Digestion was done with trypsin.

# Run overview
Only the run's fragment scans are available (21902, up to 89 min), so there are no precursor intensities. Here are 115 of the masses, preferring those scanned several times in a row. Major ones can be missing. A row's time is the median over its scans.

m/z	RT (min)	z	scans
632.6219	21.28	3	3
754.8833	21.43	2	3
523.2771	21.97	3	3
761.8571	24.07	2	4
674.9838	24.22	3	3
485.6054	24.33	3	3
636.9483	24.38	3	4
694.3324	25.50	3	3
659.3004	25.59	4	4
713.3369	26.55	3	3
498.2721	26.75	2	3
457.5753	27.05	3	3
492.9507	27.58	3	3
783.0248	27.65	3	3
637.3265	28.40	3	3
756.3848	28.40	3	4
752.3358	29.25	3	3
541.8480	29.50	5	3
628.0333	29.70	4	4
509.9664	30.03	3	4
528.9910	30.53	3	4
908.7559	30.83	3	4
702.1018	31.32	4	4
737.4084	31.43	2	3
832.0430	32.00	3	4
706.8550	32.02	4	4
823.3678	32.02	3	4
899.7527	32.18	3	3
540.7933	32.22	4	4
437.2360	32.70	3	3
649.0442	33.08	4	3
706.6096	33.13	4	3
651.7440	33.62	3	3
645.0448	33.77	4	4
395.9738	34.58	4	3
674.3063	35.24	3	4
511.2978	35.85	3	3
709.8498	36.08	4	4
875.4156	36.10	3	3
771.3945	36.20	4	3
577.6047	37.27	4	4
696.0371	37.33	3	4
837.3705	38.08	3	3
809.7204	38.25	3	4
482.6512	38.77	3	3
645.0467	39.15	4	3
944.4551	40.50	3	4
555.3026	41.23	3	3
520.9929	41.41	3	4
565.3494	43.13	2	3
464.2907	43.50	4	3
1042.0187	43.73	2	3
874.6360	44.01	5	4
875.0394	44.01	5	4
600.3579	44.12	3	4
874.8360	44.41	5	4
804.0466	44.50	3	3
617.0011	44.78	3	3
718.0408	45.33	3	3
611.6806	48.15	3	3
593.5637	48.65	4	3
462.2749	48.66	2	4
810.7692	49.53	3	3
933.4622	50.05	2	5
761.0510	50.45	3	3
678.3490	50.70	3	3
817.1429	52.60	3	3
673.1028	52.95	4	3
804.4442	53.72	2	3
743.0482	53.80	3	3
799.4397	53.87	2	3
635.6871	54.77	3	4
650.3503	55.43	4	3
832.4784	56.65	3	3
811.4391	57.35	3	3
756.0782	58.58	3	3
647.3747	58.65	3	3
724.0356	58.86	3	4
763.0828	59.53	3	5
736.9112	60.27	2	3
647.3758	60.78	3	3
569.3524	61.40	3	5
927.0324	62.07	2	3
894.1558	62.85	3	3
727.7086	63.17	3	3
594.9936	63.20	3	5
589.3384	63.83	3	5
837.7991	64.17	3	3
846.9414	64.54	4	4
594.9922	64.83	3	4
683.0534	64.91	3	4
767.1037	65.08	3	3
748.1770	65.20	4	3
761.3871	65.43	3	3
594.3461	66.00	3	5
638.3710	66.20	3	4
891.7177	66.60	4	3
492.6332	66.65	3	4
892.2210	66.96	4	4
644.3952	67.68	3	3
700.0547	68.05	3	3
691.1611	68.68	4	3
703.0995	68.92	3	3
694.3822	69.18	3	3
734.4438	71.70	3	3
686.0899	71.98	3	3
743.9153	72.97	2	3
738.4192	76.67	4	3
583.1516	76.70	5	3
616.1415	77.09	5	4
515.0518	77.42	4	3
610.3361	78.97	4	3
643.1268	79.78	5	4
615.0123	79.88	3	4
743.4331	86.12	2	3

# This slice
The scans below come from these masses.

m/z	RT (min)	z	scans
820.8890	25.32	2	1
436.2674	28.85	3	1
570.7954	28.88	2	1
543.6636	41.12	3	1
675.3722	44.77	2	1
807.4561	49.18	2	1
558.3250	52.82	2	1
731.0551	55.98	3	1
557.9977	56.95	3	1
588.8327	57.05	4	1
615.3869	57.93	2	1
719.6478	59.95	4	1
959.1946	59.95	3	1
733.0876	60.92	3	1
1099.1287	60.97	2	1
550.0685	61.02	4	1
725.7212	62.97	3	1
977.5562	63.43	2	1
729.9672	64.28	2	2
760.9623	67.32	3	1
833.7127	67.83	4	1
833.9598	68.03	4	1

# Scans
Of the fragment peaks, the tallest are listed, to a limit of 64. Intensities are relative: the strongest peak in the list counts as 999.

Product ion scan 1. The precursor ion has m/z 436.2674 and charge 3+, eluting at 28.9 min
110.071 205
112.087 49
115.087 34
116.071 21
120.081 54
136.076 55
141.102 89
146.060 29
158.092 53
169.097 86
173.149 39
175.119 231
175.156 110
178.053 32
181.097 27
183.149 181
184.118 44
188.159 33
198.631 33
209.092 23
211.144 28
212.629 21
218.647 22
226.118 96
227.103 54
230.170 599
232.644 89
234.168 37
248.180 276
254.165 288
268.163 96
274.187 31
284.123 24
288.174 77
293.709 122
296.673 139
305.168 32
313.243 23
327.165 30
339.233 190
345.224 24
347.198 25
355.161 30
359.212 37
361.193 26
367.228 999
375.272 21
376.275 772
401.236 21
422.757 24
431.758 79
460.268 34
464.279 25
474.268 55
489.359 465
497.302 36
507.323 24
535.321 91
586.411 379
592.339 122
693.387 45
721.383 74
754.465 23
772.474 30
Explained peaks: 376.275: y1 +K(+229.16), 489.359: y2 +L, 586.411: y3 +P, 293.709: y3(2+), 772.474: y5 +GE, 367.228: b1 +(+229.16)-H, 184.118: b1(2+), 464.279: b2 +P, 232.644: b2(2+), 535.321: b3 +A, 268.163: b3(2+), 592.339: b4 +G, 296.673: b4(2+), 721.383: b5 +E, 361.193: b5(2+), 754.465: y5-H2O, 339.233: a1, 507.323: a3, 693.387: a5, 141.102: PA-CO internal, 169.097: PA internal, 183.149: PL-CO internal, 209.092: EP-H2O internal, 211.144: PL internal, 226.118: PAG internal, 227.103: EP internal, 284.123: GEP internal, 355.161: PAGE internal, 110.071: Imm-H, 230.170: intact tag
Potential peptides:
  (+229.16)-HPAGEPLK(+229.16), almost certain

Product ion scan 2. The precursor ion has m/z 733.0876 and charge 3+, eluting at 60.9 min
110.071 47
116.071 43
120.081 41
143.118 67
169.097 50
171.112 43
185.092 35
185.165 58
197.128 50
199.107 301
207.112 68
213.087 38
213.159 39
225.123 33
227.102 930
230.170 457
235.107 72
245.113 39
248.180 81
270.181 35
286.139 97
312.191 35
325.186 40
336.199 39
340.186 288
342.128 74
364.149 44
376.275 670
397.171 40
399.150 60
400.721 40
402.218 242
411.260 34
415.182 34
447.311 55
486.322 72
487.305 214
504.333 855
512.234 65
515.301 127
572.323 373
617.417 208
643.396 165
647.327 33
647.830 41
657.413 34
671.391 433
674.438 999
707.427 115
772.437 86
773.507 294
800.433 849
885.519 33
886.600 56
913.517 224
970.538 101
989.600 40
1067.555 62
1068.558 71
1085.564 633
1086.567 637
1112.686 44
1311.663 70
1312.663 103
Explained peaks: 376.275: y1 +K(+229.16), 504.333: y2 +Q, 617.417: y3 +I, 674.438: y4 +G, 773.507: y5 +V, 1112.686: y8 +PEL, 402.218: b2 +(+229.16)-GD, 515.301: b3 +L, 572.323: b4 +G, 671.391: b5 +V, 800.433: b6 +E, 913.517: b7 +I, 970.538: b8 +G, 1085.564: b9 +D, 1311.663: b11 +PE, 486.322: y2-H2O, 657.413: y4-NH3, 1067.555: b9-H2O, 487.305: a3, 643.396: a5, 772.437: a6, 885.519: a7, 143.118: LG-CO internal, 171.112: LG internal, 185.092: DP-CO internal, 185.165: LV-CO internal, 199.107: PE-CO internal, 213.087: DP internal, 213.159: LV internal, 227.102: PE internal, 270.181: LGV internal, 286.139: DLG internal, 340.186: PEL internal, 342.128: DPE internal, 399.150: GDPE internal, 415.182: EIGD internal, 230.170: intact tag, 1068.558: b9-H2O M+1, 1086.567: b9 M+1, 1312.663: b11 M+1
Potential peptides:
  (+229.16)-GDLGVEIGDPELVGIQK(+229.16), almost certain

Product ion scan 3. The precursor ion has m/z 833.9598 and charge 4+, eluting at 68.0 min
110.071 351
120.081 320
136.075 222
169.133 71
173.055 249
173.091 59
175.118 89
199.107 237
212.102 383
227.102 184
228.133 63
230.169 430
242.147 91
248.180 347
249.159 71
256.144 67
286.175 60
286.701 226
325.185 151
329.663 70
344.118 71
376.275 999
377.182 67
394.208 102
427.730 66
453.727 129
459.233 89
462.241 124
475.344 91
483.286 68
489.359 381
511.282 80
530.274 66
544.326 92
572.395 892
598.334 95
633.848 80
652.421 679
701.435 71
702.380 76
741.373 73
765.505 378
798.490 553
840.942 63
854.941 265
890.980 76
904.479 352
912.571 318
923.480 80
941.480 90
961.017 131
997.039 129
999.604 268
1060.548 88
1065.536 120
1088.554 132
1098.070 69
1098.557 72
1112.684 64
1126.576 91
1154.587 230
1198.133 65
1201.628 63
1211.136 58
Explained peaks: 376.275: y1 +K(+229.16), 475.344: y2 +V, 572.395: y3 +P, 286.701: y3(2+), 701.435: y4 +E, 798.490: y5 +P, 544.326: b3 +(+229.16)-SLN, 1065.536: b8, 854.941: b13(2+), 904.479: b14(2+) +V, 961.017: b15(2+) +I, 1154.587: b20(2+), 1211.136: b21(2+) +L, 1088.554: b18-H2O(2+), 228.133: GGL internal, 120.081: Imm-F, 136.075: Imm-Y, 230.169: intact tag
Potential peptides:
  (+229.16)-SLNFATSDNRPLYVIASDGGLLPEPVK(+229.16) as its M+1 isotope, highly likely

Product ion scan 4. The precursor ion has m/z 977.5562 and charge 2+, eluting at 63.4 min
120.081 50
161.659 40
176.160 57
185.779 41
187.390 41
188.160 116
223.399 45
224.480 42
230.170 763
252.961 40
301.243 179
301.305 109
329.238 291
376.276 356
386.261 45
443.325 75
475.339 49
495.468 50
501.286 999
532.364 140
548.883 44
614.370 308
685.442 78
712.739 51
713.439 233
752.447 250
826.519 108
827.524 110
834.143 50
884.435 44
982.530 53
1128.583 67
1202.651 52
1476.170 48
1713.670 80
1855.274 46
Explained peaks: 376.276: y1 +K(+229.16), 475.339: y2 +V, 532.364: y3 +G, 752.447: y5 +GY, 1128.583: y8 +FND, 329.238: b1 +(+229.16)-V, 386.261: b2 +G, 501.286: b3 +D, 614.370: b4 +I, 713.439: b5 +V, 826.519: b6 +I, 1202.651: b9 +FND, 301.243: a1, 685.442: a5, 120.081: Imm-F, 230.170: intact tag, 827.524: b6 M+1
Potential peptides:
  (+229.16)-VGDIVIFNDGYGVK(+229.16), almost certain

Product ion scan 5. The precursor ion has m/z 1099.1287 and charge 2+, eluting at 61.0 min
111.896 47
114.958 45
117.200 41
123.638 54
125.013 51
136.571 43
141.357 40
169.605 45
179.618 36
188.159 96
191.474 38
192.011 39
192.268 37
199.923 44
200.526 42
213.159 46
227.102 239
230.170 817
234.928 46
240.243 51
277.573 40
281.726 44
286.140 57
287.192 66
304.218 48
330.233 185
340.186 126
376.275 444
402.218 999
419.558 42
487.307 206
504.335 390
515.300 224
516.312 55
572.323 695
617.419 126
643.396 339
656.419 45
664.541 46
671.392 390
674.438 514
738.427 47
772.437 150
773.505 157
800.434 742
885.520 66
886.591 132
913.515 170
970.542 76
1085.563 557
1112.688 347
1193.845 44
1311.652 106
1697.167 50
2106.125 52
The same neutral mass as scan 2, in a different charge state and at about the same time. The peaks in common include scan 2's b9, b11, y1, y2, y3, y4, y5 and y8.
Explained peaks: 376.275: y1 +K(+229.16), 504.335: y2 +Q, 617.419: y3 +I, 674.438: y4 +G, 773.505: y5 +V, 886.591: y6 +L, 1112.688: y8 +PE, 287.192: b1 +(+229.16)-G, 402.218: b2 +D, 515.300: b3 +L, 572.323: b4 +G, 671.392: b5 +V, 800.434: b6 +E, 913.515: b7 +I, 970.542: b8 +G, 1085.563: b9 +D, 1311.652: b11 +PE, 487.307: a3, 643.396: a5, 772.437: a6, 885.520: a7, 213.159: LV internal, 227.102: PE internal, 286.140: DLG internal, 340.186: PEL internal, 230.170: intact tag
Potential peptides:
  (+229.16)-GDLGVEIGDPELVGIQK(+229.16), almost certain

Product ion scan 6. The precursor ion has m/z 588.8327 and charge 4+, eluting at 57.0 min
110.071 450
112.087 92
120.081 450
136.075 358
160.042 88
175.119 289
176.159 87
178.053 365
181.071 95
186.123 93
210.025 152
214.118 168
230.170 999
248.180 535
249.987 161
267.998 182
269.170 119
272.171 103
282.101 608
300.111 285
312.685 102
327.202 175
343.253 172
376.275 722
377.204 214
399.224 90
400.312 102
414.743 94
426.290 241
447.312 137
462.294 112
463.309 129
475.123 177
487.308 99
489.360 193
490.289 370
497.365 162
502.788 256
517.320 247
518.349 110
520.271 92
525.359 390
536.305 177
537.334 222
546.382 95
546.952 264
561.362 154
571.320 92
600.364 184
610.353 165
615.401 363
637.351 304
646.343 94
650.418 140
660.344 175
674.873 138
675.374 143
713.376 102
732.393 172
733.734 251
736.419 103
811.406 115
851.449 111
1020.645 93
Explained peaks: 376.275: y1 +K(+229.16), 447.312: y2 +A, 518.349: y3 +A, 615.401: y4 +P, 517.320: y7(2+) +YRV, 610.353: y9(2+) +GE, 674.873: y10(2+) +E, 732.393: y11(2+) +D, 343.253: b1 +(+229.16)-I, 502.788: b7(2+), 660.344: b10(2+) +EGE, 546.952: b12(3+) +YR, 811.406: b12-NH3(2+), 112.087: Imm-R-NH3, 120.081: Imm-F, 136.075: Imm-Y, 230.170: intact tag, 675.374: y10(2+) M+1
Potential peptides:
  (+229.16)-IVSRFGDEGEYRVPAAK(+229.16), almost certain

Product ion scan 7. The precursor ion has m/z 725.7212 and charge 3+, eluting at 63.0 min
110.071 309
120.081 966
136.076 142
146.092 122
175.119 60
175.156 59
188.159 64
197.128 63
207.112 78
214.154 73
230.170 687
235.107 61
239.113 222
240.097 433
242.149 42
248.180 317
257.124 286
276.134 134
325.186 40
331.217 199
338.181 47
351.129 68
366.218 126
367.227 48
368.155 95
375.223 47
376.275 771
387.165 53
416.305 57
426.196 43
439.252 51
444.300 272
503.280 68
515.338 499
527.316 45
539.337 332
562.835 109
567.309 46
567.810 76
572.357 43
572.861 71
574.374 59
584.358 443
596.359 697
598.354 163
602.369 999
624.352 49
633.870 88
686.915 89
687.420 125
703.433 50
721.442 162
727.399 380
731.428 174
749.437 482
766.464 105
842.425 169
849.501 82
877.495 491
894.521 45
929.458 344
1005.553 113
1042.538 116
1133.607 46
Explained peaks: 376.275: y1 +K(+229.16), 539.337: y2 +Y, 596.359: y3 +G, 727.399: y4 +M, 842.425: y5 +D, 929.458: y6 +S, 1042.538: y7 +L, 331.217: b1 +(+229.16)-T, 444.300: b2 +I, 515.338: b3 +A, 602.369: b4 +S, 749.437: b5 +F, 877.495: b6 +Q, 1005.553: b7 +Q, 1133.607: b8 +Q, 584.358: b4-H2O, 731.428: b5-H2O, 416.305: a2, 574.374: a4, 721.442: a5, 849.501: a6, 207.112: SF-CO internal, 214.154: QL-CO internal, 235.107: SF internal, 242.149: QL internal, 257.124: QQ internal, 276.134: FQ internal, 120.081: Imm-F, 136.076: Imm-Y, 230.170: intact tag
Potential peptides:
  (+229.16)-TIASFQQQLSDMGYK(+229.16), almost certain

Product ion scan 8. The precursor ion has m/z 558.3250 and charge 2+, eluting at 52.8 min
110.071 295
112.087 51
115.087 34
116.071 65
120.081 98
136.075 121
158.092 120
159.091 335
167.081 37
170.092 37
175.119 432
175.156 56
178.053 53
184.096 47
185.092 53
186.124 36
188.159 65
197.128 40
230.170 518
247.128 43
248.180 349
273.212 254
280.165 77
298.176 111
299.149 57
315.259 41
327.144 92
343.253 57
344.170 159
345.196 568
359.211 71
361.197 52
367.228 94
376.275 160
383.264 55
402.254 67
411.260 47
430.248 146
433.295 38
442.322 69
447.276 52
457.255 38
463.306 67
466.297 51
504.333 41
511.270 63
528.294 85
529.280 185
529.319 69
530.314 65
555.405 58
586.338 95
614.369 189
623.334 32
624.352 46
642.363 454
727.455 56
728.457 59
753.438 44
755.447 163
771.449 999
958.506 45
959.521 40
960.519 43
Explained peaks: 175.119: y1 +R, 361.197: y2 +W, 771.449: y6, 345.196: b1 +(+229.16)-D, 529.280: b3 +PS, 642.363: b4 +L, 755.447: b5 +I, 158.092: y1-NH3, 344.170: y2-NH3, 457.255: y3-NH3, 753.438: y6-H2O, 511.270: b3-H2O, 624.352: b4-H2O, 614.369: a4, 727.455: a5, 167.081: PS-H2O internal, 185.092: PS internal, 280.165: PSL-H2O internal, 298.176: PSL internal, 411.260: PSLI internal, 112.087: Imm-R-NH3, 159.091: Imm-W, 230.170: intact tag
Potential peptides:
  (+229.16)-DPSLIWR, highly likely

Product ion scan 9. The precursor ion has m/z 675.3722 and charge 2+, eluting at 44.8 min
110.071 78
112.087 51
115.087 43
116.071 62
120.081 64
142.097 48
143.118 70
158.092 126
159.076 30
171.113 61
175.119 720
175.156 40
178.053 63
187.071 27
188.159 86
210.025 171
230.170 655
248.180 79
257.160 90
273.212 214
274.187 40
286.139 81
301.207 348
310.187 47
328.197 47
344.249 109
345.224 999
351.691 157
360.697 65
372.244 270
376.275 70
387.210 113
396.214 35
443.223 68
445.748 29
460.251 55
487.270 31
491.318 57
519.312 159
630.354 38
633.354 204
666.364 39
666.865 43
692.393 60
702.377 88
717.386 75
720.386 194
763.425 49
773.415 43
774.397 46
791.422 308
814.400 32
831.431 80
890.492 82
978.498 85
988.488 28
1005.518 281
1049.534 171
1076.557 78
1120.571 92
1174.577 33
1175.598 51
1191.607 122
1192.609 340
Explained peaks: 175.119: y1 +R, 274.187: y2 +V, 345.224: y3 +A, 460.251: y4 +D, 630.354: y6 +AV, 717.386: y7 +S, 831.431: y8 +N, 978.498: y9 +F, 1049.534: y10 +A, 301.207: b1 +(+229.16)-A, 372.244: b2 +A, 519.312: b3 +F, 633.354: b4 +N, 720.386: b5 +S, 791.422: b6 +A, 890.492: b7 +V, 1005.518: b8 +D, 1076.557: b9 +A, 158.092: y1-NH3, 257.160: y2-NH3, 328.197: y3-NH3, 443.223: y4-NH3, 814.400: y8-NH3, 702.377: b5-H2O, 773.415: b6-H2O, 774.397: b6-NH3, 988.488: b8-NH3, 273.212: a1, 344.249: a2, 491.318: a3, 692.393: a5, 763.425: a6, 666.364: parent-H2O(2+), 143.118: AV-CO internal, 159.076: SA internal, 171.113: AV internal, 187.071: DA internal, 286.139: AVD internal, 112.087: Imm-R-NH3, 120.081: Imm-F, 230.170: intact tag, 666.865: parent-H2O(2+) M+1
Potential peptides:
  (+229.16)-AAFNSAVDAVR, almost certain

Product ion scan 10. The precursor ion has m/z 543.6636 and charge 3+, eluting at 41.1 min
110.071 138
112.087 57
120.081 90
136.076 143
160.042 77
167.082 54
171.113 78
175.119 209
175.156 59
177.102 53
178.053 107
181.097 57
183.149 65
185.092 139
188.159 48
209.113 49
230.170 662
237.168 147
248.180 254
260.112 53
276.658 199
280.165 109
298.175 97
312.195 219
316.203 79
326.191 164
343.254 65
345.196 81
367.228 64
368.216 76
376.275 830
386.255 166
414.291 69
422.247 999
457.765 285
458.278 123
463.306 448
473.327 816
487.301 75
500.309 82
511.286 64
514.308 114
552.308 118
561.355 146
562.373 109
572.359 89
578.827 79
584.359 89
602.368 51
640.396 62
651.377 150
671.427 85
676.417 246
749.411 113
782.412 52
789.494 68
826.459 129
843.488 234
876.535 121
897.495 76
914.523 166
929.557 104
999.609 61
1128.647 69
Explained peaks: 376.275: y1 +K(+229.16), 473.327: y2 +P, 237.168: y2(2+), 602.368: y3 +E, 843.488: b6, 422.247: b6(2+), 914.523: b7 +A, 457.765: b7(2+), 514.308: b8(2+) +L, 578.827: b9(2+) +E, 584.359: y3-H2O, 640.396: b4-NH3, 826.459: b6-NH3, 897.495: b7-NH3, 171.113: LG internal, 112.087: Imm-R-NH3, 230.170: intact tag
Potential peptides:
  (+229.16)-RTLGADALEPK(+229.16), almost certain

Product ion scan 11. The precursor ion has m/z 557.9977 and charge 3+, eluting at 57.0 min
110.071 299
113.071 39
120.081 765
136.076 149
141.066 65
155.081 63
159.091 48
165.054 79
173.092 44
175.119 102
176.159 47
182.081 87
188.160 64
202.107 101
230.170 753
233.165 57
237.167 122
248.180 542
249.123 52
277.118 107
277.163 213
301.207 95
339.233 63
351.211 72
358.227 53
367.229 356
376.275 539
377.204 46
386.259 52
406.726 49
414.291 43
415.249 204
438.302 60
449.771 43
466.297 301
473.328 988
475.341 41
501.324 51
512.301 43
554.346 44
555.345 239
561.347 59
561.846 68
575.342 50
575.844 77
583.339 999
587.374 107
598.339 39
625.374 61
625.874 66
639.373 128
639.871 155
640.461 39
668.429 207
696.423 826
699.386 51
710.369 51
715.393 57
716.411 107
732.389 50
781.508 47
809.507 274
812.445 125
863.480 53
Explained peaks: 376.275: y1 +K(+229.16), 473.328: y2 +P, 237.167: y2(2+), 587.374: y3 +N, 716.411: y4 +E, 863.480: y5 +F, 301.207: b1 +(+229.16)-A, 358.227: b2 +G, 415.249: b3 +G, 512.301: b4 +P, 583.339: b5 +A, 696.423: b6 +L, 809.507: b7 +L, 699.386: y4-NH3, 555.345: a5, 668.429: a6, 781.508: a7, 155.081: GP internal, 249.123: FE-CO internal, 277.118: FE internal, 120.081: Imm-F, 230.170: intact tag
Potential peptides:
  (+229.16)-AGGPALLFENPK(+229.16), almost certain

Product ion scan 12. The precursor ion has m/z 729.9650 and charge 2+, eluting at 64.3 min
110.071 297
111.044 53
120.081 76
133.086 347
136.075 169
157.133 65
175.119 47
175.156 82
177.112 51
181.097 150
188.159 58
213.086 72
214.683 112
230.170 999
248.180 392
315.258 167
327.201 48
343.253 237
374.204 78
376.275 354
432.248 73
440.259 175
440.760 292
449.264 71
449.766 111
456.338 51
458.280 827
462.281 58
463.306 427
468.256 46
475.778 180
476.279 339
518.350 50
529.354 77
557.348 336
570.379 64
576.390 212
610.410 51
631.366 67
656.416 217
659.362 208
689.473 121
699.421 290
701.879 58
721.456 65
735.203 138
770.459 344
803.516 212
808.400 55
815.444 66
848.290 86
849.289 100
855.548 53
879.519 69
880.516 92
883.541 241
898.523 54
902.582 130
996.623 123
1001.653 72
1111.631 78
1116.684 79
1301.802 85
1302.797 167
Explained peaks: 376.275: y1 +K(+229.16), 463.306: y2 +S, 576.390: y3 +I, 689.473: y4 +L, 803.516: y5 +N, 902.582: y6 +V, 1001.653: y7 +V, 1116.684: y8 +D, 343.253: b1 +(+229.16)-L, 458.280: b2 +D, 557.348: b3 +V, 656.416: b4 +V, 770.459: b5 +N, 883.541: b6 +L, 996.623: b7 +I, 315.258: a1, 529.354: a3, 855.548: a6, 721.456: parent-NH3(2+), 327.201: VNL internal, 230.170: intact tag
Potential peptides:
  (+229.16)-LDVVNLISK(+229.16), almost certain

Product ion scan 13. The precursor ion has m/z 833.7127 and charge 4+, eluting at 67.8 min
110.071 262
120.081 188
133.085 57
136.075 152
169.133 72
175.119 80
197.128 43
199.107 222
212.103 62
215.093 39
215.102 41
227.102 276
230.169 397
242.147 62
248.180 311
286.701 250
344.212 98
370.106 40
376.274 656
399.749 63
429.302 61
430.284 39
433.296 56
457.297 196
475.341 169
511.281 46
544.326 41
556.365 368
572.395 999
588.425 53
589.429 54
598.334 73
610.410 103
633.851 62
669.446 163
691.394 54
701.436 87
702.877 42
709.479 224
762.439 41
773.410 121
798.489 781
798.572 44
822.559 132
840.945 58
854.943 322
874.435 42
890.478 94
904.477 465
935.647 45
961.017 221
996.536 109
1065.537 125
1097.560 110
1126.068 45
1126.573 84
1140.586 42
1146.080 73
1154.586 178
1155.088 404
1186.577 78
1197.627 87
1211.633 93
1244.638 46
Explained peaks: 376.274: y1 +K(+229.16), 475.341: y2 +V, 572.395: y3 +P, 286.701: y3(2+), 701.436: y4 +E, 798.489: y5 +P, 399.749: y5(2+), 430.284: b2 +(+229.16)-SL, 544.326: b3 +N, 691.394: b4 +F, 1065.537: b8, 773.410: b12(2+), 854.943: b13(2+) +Y, 904.477: b14(2+) +V, 961.017: b15(2+) +I, 996.536: b16(2+) +A, 1097.560: b18(2+) +SD, 1126.068: b19(2+) +G, 1154.586: b20(2+) +G, 1146.080: b20-NH3(2+), 169.133: PV-CO internal, 197.128: PV internal, 199.107: PE-CO internal, 227.102: PE internal, 120.081: Imm-F, 136.075: Imm-Y, 230.169: intact tag, 1126.573: b19(2+) M+1, 1155.088: b20(2+) M+1
Potential peptides:
  (+229.16)-SLNFATSDNRPLYVIASDGGLLPEPVK(+229.16), almost certain

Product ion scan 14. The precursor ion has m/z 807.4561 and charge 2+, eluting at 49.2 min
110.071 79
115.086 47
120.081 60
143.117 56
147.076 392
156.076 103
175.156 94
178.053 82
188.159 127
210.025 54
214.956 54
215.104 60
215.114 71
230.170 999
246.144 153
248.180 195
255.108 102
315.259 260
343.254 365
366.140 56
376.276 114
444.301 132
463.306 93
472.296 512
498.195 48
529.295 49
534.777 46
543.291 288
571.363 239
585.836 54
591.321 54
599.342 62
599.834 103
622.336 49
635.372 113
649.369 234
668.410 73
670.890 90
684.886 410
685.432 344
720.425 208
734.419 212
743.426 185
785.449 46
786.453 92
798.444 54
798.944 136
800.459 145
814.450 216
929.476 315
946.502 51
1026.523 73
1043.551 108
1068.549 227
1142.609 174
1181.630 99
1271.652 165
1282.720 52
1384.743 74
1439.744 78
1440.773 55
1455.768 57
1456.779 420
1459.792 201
Explained peaks: 147.076: y1 +Q, 246.144: y2 +V, 685.432: y6, 800.459: y7 +D, 1043.551: y9 +NE, 1142.609: y10 +V, 1271.652: y11 +E, 343.254: b1 +(+229.16)-L, 472.296: b2 +E, 571.363: b3 +V, 814.450: b5 +NE, 929.476: b6 +D, 543.291: b7(2+) +R, 599.834: b8(2+) +I, 649.369: b9(2+) +V, 684.886: b10(2+) +A, 734.419: b11(2+) +V, 668.410: y6-NH3, 1026.523: y9-NH3, 1068.549: b7-NH3, 534.777: b7-NH3(2+), 1181.630: b8-NH3, 591.321: b8-NH3(2+), 315.259: a1, 444.301: a2, 786.453: a5, 798.444: parent-H2O(2+), 798.944: parent-NH3(2+), 230.170: intact tag
Potential peptides:
  (+229.16)-LEVNEDRIVAVQ, almost certain

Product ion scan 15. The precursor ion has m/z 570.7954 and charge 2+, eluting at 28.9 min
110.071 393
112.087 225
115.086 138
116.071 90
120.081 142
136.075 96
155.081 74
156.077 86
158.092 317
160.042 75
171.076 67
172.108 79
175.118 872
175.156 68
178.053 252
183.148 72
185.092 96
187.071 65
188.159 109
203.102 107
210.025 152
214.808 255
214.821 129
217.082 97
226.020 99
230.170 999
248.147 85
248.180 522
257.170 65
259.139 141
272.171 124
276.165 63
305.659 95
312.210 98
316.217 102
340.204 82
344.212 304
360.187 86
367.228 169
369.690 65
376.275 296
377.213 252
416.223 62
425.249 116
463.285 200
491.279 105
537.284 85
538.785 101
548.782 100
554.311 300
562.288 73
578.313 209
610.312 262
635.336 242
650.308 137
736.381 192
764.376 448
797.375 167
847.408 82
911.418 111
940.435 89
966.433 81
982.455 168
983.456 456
Explained peaks: 175.118: y1 +R, 276.165: y2 +T, 377.213: y3 +T, 650.308: y6 +SGE, 797.375: y7 +F, 344.212: b1 +(+229.16)-N, 491.279: b2 +F, 578.313: b3 +S, 635.336: b4 +G, 764.376: b5 +E, 158.092: y1-NH3, 259.139: y2-NH3, 360.187: y3-NH3, 847.408: b6-H2O, 316.217: a1, 463.285: a2, 736.381: a5, 112.087: Imm-R-NH3, 120.081: Imm-F, 230.170: intact tag
Potential peptides:
  (+229.16)-NFSGETTR, almost certain

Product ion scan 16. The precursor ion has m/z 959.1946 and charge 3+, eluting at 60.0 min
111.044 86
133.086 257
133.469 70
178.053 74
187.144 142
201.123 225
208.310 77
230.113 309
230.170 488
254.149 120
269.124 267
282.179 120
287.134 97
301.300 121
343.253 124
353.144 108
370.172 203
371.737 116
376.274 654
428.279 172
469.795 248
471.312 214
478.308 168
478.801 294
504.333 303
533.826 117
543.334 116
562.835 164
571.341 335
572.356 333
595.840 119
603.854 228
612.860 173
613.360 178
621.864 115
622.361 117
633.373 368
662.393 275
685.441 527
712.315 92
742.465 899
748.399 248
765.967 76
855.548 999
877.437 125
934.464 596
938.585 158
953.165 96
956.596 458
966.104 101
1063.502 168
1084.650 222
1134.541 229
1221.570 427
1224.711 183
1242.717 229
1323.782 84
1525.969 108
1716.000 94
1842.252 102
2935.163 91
Explained peaks: 376.274: y1 +K(+229.16), 504.333: y2 +Q, 633.373: y3 +E, 748.399: y4 +D, 877.437: y5 +E, 934.464: y6 +G, 1063.502: y7 +E, 1134.541: y8 +A, 1221.570: y9 +S, 343.253: b1 +(+229.16)-L, 471.312: b2 +Q, 572.356: b3 +T, 685.441: b4 +L, 742.465: b5 +G, 855.548: b6 +L, 956.596: b7 +T, 1084.650: b8 +Q, 1242.717: b10 +GT, 938.585: b7-H2O, 1224.711: b10-H2O, 1323.782: b11-H2O, 201.123: TV internal, 230.113: QT internal, 269.124: TQG-H2O internal, 287.134: TQG internal, 230.170: intact tag
Potential peptides:
  (+229.16)-LQTLGLTQGTVVTISAEGEDEQK(+229.16), almost certain

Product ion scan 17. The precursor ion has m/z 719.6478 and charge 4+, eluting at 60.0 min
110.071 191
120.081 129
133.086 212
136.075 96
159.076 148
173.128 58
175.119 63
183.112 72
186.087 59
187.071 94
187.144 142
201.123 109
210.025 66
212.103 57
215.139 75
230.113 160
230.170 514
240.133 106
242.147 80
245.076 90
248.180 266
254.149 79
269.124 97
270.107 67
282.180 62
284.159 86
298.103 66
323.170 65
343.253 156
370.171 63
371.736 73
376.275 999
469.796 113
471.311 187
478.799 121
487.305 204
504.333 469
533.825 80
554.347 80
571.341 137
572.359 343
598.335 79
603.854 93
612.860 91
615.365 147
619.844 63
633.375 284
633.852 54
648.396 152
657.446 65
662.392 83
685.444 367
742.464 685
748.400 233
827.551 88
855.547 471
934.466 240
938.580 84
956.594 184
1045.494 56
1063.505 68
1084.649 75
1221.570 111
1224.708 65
Same neutral mass as scan 16, at another charge and at about the same time. Shared peaks include scan 16's b8, y1, y2, y3, y4, y6, y7 and y9.
Explained peaks: 376.275: y1 +K(+229.16), 504.333: y2 +Q, 633.375: y3 +E, 748.400: y4 +D, 934.466: y6 +GE, 1063.505: y7 +E, 1221.570: y9 +SA, 343.253: b1 +(+229.16)-L, 471.311: b2 +Q, 572.359: b3 +T, 685.444: b4 +L, 742.464: b5 +G, 855.547: b6 +L, 956.594: b7 +T, 1084.649: b8 +Q, 487.305: y2-NH3, 615.365: y3-H2O, 1045.494: y7-H2O, 554.347: b3-H2O, 938.580: b7-H2O, 1224.708: b10-H2O, 657.446: a4, 827.551: a6, 159.076: GT internal, 173.128: TV-CO internal, 183.112: TV-H2O internal, 186.087: QG internal, 187.071: EG internal, 187.144: TL-CO internal, 201.123: TV internal, 212.103: QT-H2O internal, 215.139: TL internal, 230.113: QT internal, 245.076: ED internal, 230.170: intact tag
Potential peptides:
  (+229.16)-LQTLGLTQGTVVTISAEGEDEQK(+229.16), almost certain

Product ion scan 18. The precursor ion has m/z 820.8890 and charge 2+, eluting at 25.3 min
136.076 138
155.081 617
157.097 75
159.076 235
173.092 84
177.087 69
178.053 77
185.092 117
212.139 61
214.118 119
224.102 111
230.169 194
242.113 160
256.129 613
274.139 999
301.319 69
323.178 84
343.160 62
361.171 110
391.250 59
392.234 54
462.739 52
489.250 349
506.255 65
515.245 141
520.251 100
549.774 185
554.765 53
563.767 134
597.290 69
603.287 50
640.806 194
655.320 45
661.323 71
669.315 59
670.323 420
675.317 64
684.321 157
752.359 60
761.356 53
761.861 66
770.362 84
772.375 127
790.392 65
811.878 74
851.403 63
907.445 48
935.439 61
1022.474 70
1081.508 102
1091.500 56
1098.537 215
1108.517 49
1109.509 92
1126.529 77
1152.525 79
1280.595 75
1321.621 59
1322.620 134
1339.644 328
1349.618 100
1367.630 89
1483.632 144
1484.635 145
Explained peaks: 177.087: y2 +GT, 274.139: y3 +P, 361.171: y4 +S, 515.245: y6 +PG, 1152.525: y12, 489.250: b3 +(+229.16)-SGD, 520.251: b8(2+), 1126.529: b9 +S, 563.767: b9(2+), 1280.595: b11 +PG, 640.806: b11(2+), 1367.630: b12 +S, 684.321: b12(2+), 761.356: b14(2+) +PG, 159.076: y2-H2O, 256.129: y3-H2O, 343.160: y4-H2O, 772.375: b6-NH3, 935.439: b7-NH3, 1022.474: b8-NH3, 1108.517: b9-H2O, 1109.509: b9-NH3, 554.765: b9-H2O(2+), 603.287: b10-H2O(2+), 1349.618: b12-H2O, 675.317: b12-H2O(2+), 752.359: b14-H2O(2+), 1098.537: a9, 1339.644: a12, 811.878: parent-H2O(2+), 155.081: PG internal, 157.097: SP-CO internal, 185.092: SP internal, 224.102: SPG-H2O internal, 242.113: SPG internal, 136.076: Imm-Y, 230.169: intact tag, 761.861: b14(2+) M+1
Potential peptides:
  (+229.16)-SGDRSGYSSPGSPGT, almost certain

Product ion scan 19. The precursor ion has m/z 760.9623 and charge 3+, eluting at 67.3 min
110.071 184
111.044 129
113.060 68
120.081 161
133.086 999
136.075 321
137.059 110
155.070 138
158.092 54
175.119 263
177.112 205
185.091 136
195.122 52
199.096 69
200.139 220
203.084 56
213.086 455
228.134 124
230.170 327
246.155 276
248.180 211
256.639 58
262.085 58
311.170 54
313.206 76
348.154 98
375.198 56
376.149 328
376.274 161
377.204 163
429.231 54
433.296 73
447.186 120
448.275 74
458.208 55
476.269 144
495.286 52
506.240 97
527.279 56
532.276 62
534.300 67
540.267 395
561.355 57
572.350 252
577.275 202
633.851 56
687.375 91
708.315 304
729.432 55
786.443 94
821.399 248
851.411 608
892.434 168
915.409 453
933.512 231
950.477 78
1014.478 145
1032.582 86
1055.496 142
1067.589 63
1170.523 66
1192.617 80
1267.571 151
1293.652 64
Explained peaks: no ion series assigned
Potential peptides: no peptide assigned

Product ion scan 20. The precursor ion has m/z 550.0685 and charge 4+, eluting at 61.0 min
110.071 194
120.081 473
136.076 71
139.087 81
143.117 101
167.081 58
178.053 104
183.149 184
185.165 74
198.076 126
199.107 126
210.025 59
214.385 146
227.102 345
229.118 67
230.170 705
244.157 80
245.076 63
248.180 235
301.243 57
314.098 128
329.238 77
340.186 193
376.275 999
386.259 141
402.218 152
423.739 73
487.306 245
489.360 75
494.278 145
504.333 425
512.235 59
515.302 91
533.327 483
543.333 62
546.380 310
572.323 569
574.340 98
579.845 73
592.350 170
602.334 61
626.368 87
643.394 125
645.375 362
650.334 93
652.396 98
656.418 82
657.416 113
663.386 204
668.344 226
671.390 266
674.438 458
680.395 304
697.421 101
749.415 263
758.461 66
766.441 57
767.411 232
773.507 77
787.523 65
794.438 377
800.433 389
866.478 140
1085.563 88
Same neutral mass as scan 5, in a different charge state and at about the same time. The peaks in common include that scan's b4, b5, b6, b9, y1, y2, y4 and y5.
Explained peaks: 376.275: y1 +K(+229.16), 504.333: y2 +Q, 674.438: y4 +GI, 773.507: y5 +V, 402.218: b2 +(+229.16)-GD, 515.302: b3 +L, 572.323: b4 +G, 671.390: b5 +V, 800.433: b6 +E, 1085.563: b9 +IGD, 244.157: y2-NH3(2+), 657.416: y4-NH3, 487.306: a3, 643.394: a5, 340.186: PEL internal, 230.170: intact tag
Potential peptides:
  (+229.16)-GDLGVEIGDPELVGIQK(+229.16), almost certain

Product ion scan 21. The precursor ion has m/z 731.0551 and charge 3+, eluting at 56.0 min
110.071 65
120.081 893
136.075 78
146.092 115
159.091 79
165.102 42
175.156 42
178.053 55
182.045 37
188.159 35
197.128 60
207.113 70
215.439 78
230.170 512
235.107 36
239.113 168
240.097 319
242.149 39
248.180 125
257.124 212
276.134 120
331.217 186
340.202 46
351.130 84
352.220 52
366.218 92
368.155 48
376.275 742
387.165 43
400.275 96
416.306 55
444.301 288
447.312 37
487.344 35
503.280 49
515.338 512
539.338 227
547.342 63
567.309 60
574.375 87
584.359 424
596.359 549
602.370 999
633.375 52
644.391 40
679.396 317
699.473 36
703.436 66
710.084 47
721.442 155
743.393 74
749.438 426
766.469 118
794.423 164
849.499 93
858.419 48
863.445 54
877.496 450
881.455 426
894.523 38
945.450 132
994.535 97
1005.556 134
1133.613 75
Compared with scan 7, the neutral mass is about 16.00 Da heavier. Shared peaks include that scan's b4, b5, b6, b7, b8, y1, y2 and y3. Shifted by that mass: that scan's y4 to 743.393, y5 to 858.419, y6 to 945.450.
Explained peaks: 376.275: y1 +K(+229.16), 539.338: y2 +Y, 596.359: y3 +G, 743.393: y4 +M(+15.99), 858.419: y5 +D, 945.450: y6 +S, 331.217: b1 +(+229.16)-T, 444.301: b2 +I, 515.338: b3 +A, 602.370: b4 +S, 749.438: b5 +F, 877.496: b6 +Q, 1005.556: b7 +Q, 1133.613: b8 +Q, 679.396: y4-CH4SO, 794.423: y5-CH4SO, 881.455: y6-CH4SO, 994.535: y7-CH4SO, 584.359: b4-H2O, 416.306: a2, 487.344: a3, 574.375: a4, 721.442: a5, 849.499: a6, 207.113: SF-CO internal, 235.107: SF internal, 242.149: QL internal, 257.124: QQ internal, 276.134: FQ internal, 120.081: Imm-F, 136.075: Imm-Y, 230.170: intact tag
Potential peptides:
  (+229.16)-TIASFQQQLSDM(+15.99)GYK(+229.16), almost certain

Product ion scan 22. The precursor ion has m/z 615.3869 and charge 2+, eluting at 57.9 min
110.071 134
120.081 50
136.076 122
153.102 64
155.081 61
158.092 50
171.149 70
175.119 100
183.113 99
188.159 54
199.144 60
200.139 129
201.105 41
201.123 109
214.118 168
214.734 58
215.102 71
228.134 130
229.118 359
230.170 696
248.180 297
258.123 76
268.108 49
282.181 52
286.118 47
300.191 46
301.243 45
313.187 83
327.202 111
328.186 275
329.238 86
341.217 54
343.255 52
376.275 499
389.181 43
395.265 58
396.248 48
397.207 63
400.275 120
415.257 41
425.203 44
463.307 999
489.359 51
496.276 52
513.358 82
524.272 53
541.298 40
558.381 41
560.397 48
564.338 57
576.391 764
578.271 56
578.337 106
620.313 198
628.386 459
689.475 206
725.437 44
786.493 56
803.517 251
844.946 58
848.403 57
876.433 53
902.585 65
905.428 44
Against scan 12, this peptide measures about 229.16 Da lighter. The peaks in common include that scan's y1, y2, y3, y4, y5 and y6. Shifted by that mass: that scan's b2 to 229.118, b3 to 328.186, b5 to 541.298.
Explained peaks: 376.275: y1 +K(+229.16), 463.307: y2 +S, 576.391: y3 +I, 689.475: y4 +L, 803.517: y5 +N, 902.585: y6 +V, 229.118: b2 +LD, 328.186: b3 +V, 541.298: b5 +VN, 558.381: y3-H2O, 786.493: y5-NH3, 524.272: b5-NH3, 201.123: a2, 300.191: a3, 171.149: VV-CO internal, 199.144: VV internal, 200.139: NL-CO internal, 214.118: VN internal, 215.102: DV internal, 228.134: NL internal, 313.187: VVN internal, 327.202: VNL internal, 341.217: NLI internal, 230.170: intact tag
Potential peptides:
  LDVVNLISK(+229.16), almost certain

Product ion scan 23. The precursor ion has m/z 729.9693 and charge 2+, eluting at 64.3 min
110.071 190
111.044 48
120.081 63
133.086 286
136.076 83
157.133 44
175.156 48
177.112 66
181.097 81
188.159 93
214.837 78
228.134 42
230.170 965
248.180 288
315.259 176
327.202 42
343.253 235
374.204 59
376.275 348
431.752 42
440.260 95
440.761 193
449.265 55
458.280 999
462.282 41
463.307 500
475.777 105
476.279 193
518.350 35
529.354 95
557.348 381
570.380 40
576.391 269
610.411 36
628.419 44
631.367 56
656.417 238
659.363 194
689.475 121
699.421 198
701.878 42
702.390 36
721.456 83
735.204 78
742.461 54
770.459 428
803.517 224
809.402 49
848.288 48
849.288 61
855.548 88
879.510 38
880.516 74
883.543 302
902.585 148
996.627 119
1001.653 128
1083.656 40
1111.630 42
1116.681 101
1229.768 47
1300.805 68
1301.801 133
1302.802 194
Same precursor as scan 12 and at about the same time. The peaks in common include that scan's y1, y2, y3, y4, y5, y6, y7 and y8.
Explained peaks: 376.275: y1 +K(+229.16), 463.307: y2 +S, 576.391: y3 +I, 689.475: y4 +L, 803.517: y5 +N, 902.585: y6 +V, 1001.653: y7 +V, 1116.681: y8 +D, 343.253: b1 +(+229.16)-L, 458.280: b2 +D, 557.348: b3 +V, 656.417: b4 +V, 770.459: b5 +N, 883.543: b6 +L, 996.627: b7 +I, 1083.656: b8 +S, 315.259: a1, 529.354: a3, 628.419: a4, 742.461: a5, 855.548: a6, 721.456: parent-NH3(2+), 228.134: NL internal, 327.202: VNL internal, 230.170: intact tag
Potential peptides:
  (+229.16)-LDVVNLISK(+229.16), almost certain

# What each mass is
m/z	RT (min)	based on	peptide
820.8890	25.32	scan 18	(+229.16)-SGDRSGYSSPGSPGT
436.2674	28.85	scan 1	(+229.16)-HPAGEPLK(+229.16)
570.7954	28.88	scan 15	(+229.16)-NFSGETTR
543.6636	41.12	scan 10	(+229.16)-RTLGADALEPK(+229.16)
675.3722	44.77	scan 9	(+229.16)-AAFNSAVDAVR
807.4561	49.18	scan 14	(+229.16)-LEVNEDRIVAVQ
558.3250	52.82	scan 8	(+229.16)-DPSLIWR
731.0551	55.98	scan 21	(+229.16)-TIASFQQQLSDM(+15.99)GYK(+229.16)
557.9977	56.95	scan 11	(+229.16)-AGGPALLFENPK(+229.16)
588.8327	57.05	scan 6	(+229.16)-IVSRFGDEGEYRVPAAK(+229.16)
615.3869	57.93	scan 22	LDVVNLISK(+229.16)
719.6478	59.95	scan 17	(+229.16)-LQTLGLTQGTVVTISAEGEDEQK(+229.16)
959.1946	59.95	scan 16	(+229.16)-LQTLGLTQGTVVTISAEGEDEQK(+229.16)
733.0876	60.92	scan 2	(+229.16)-GDLGVEIGDPELVGIQK(+229.16)
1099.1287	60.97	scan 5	(+229.16)-GDLGVEIGDPELVGIQK(+229.16)
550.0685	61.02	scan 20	(+229.16)-GDLGVEIGDPELVGIQK(+229.16)
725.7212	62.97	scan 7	(+229.16)-TIASFQQQLSDMGYK(+229.16)
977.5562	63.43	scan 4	(+229.16)-VGDIVIFNDGYGVK(+229.16)
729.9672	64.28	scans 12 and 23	(+229.16)-LDVVNLISK(+229.16)
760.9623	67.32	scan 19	unknown
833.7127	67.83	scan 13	(+229.16)-SLNFATSDNRPLYVIASDGGLLPEPVK(+229.16)
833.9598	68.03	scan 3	(+229.16)-SLNFATSDNRPLYVIASDGGLLPEPVK(+229.16) as its M+1 isotope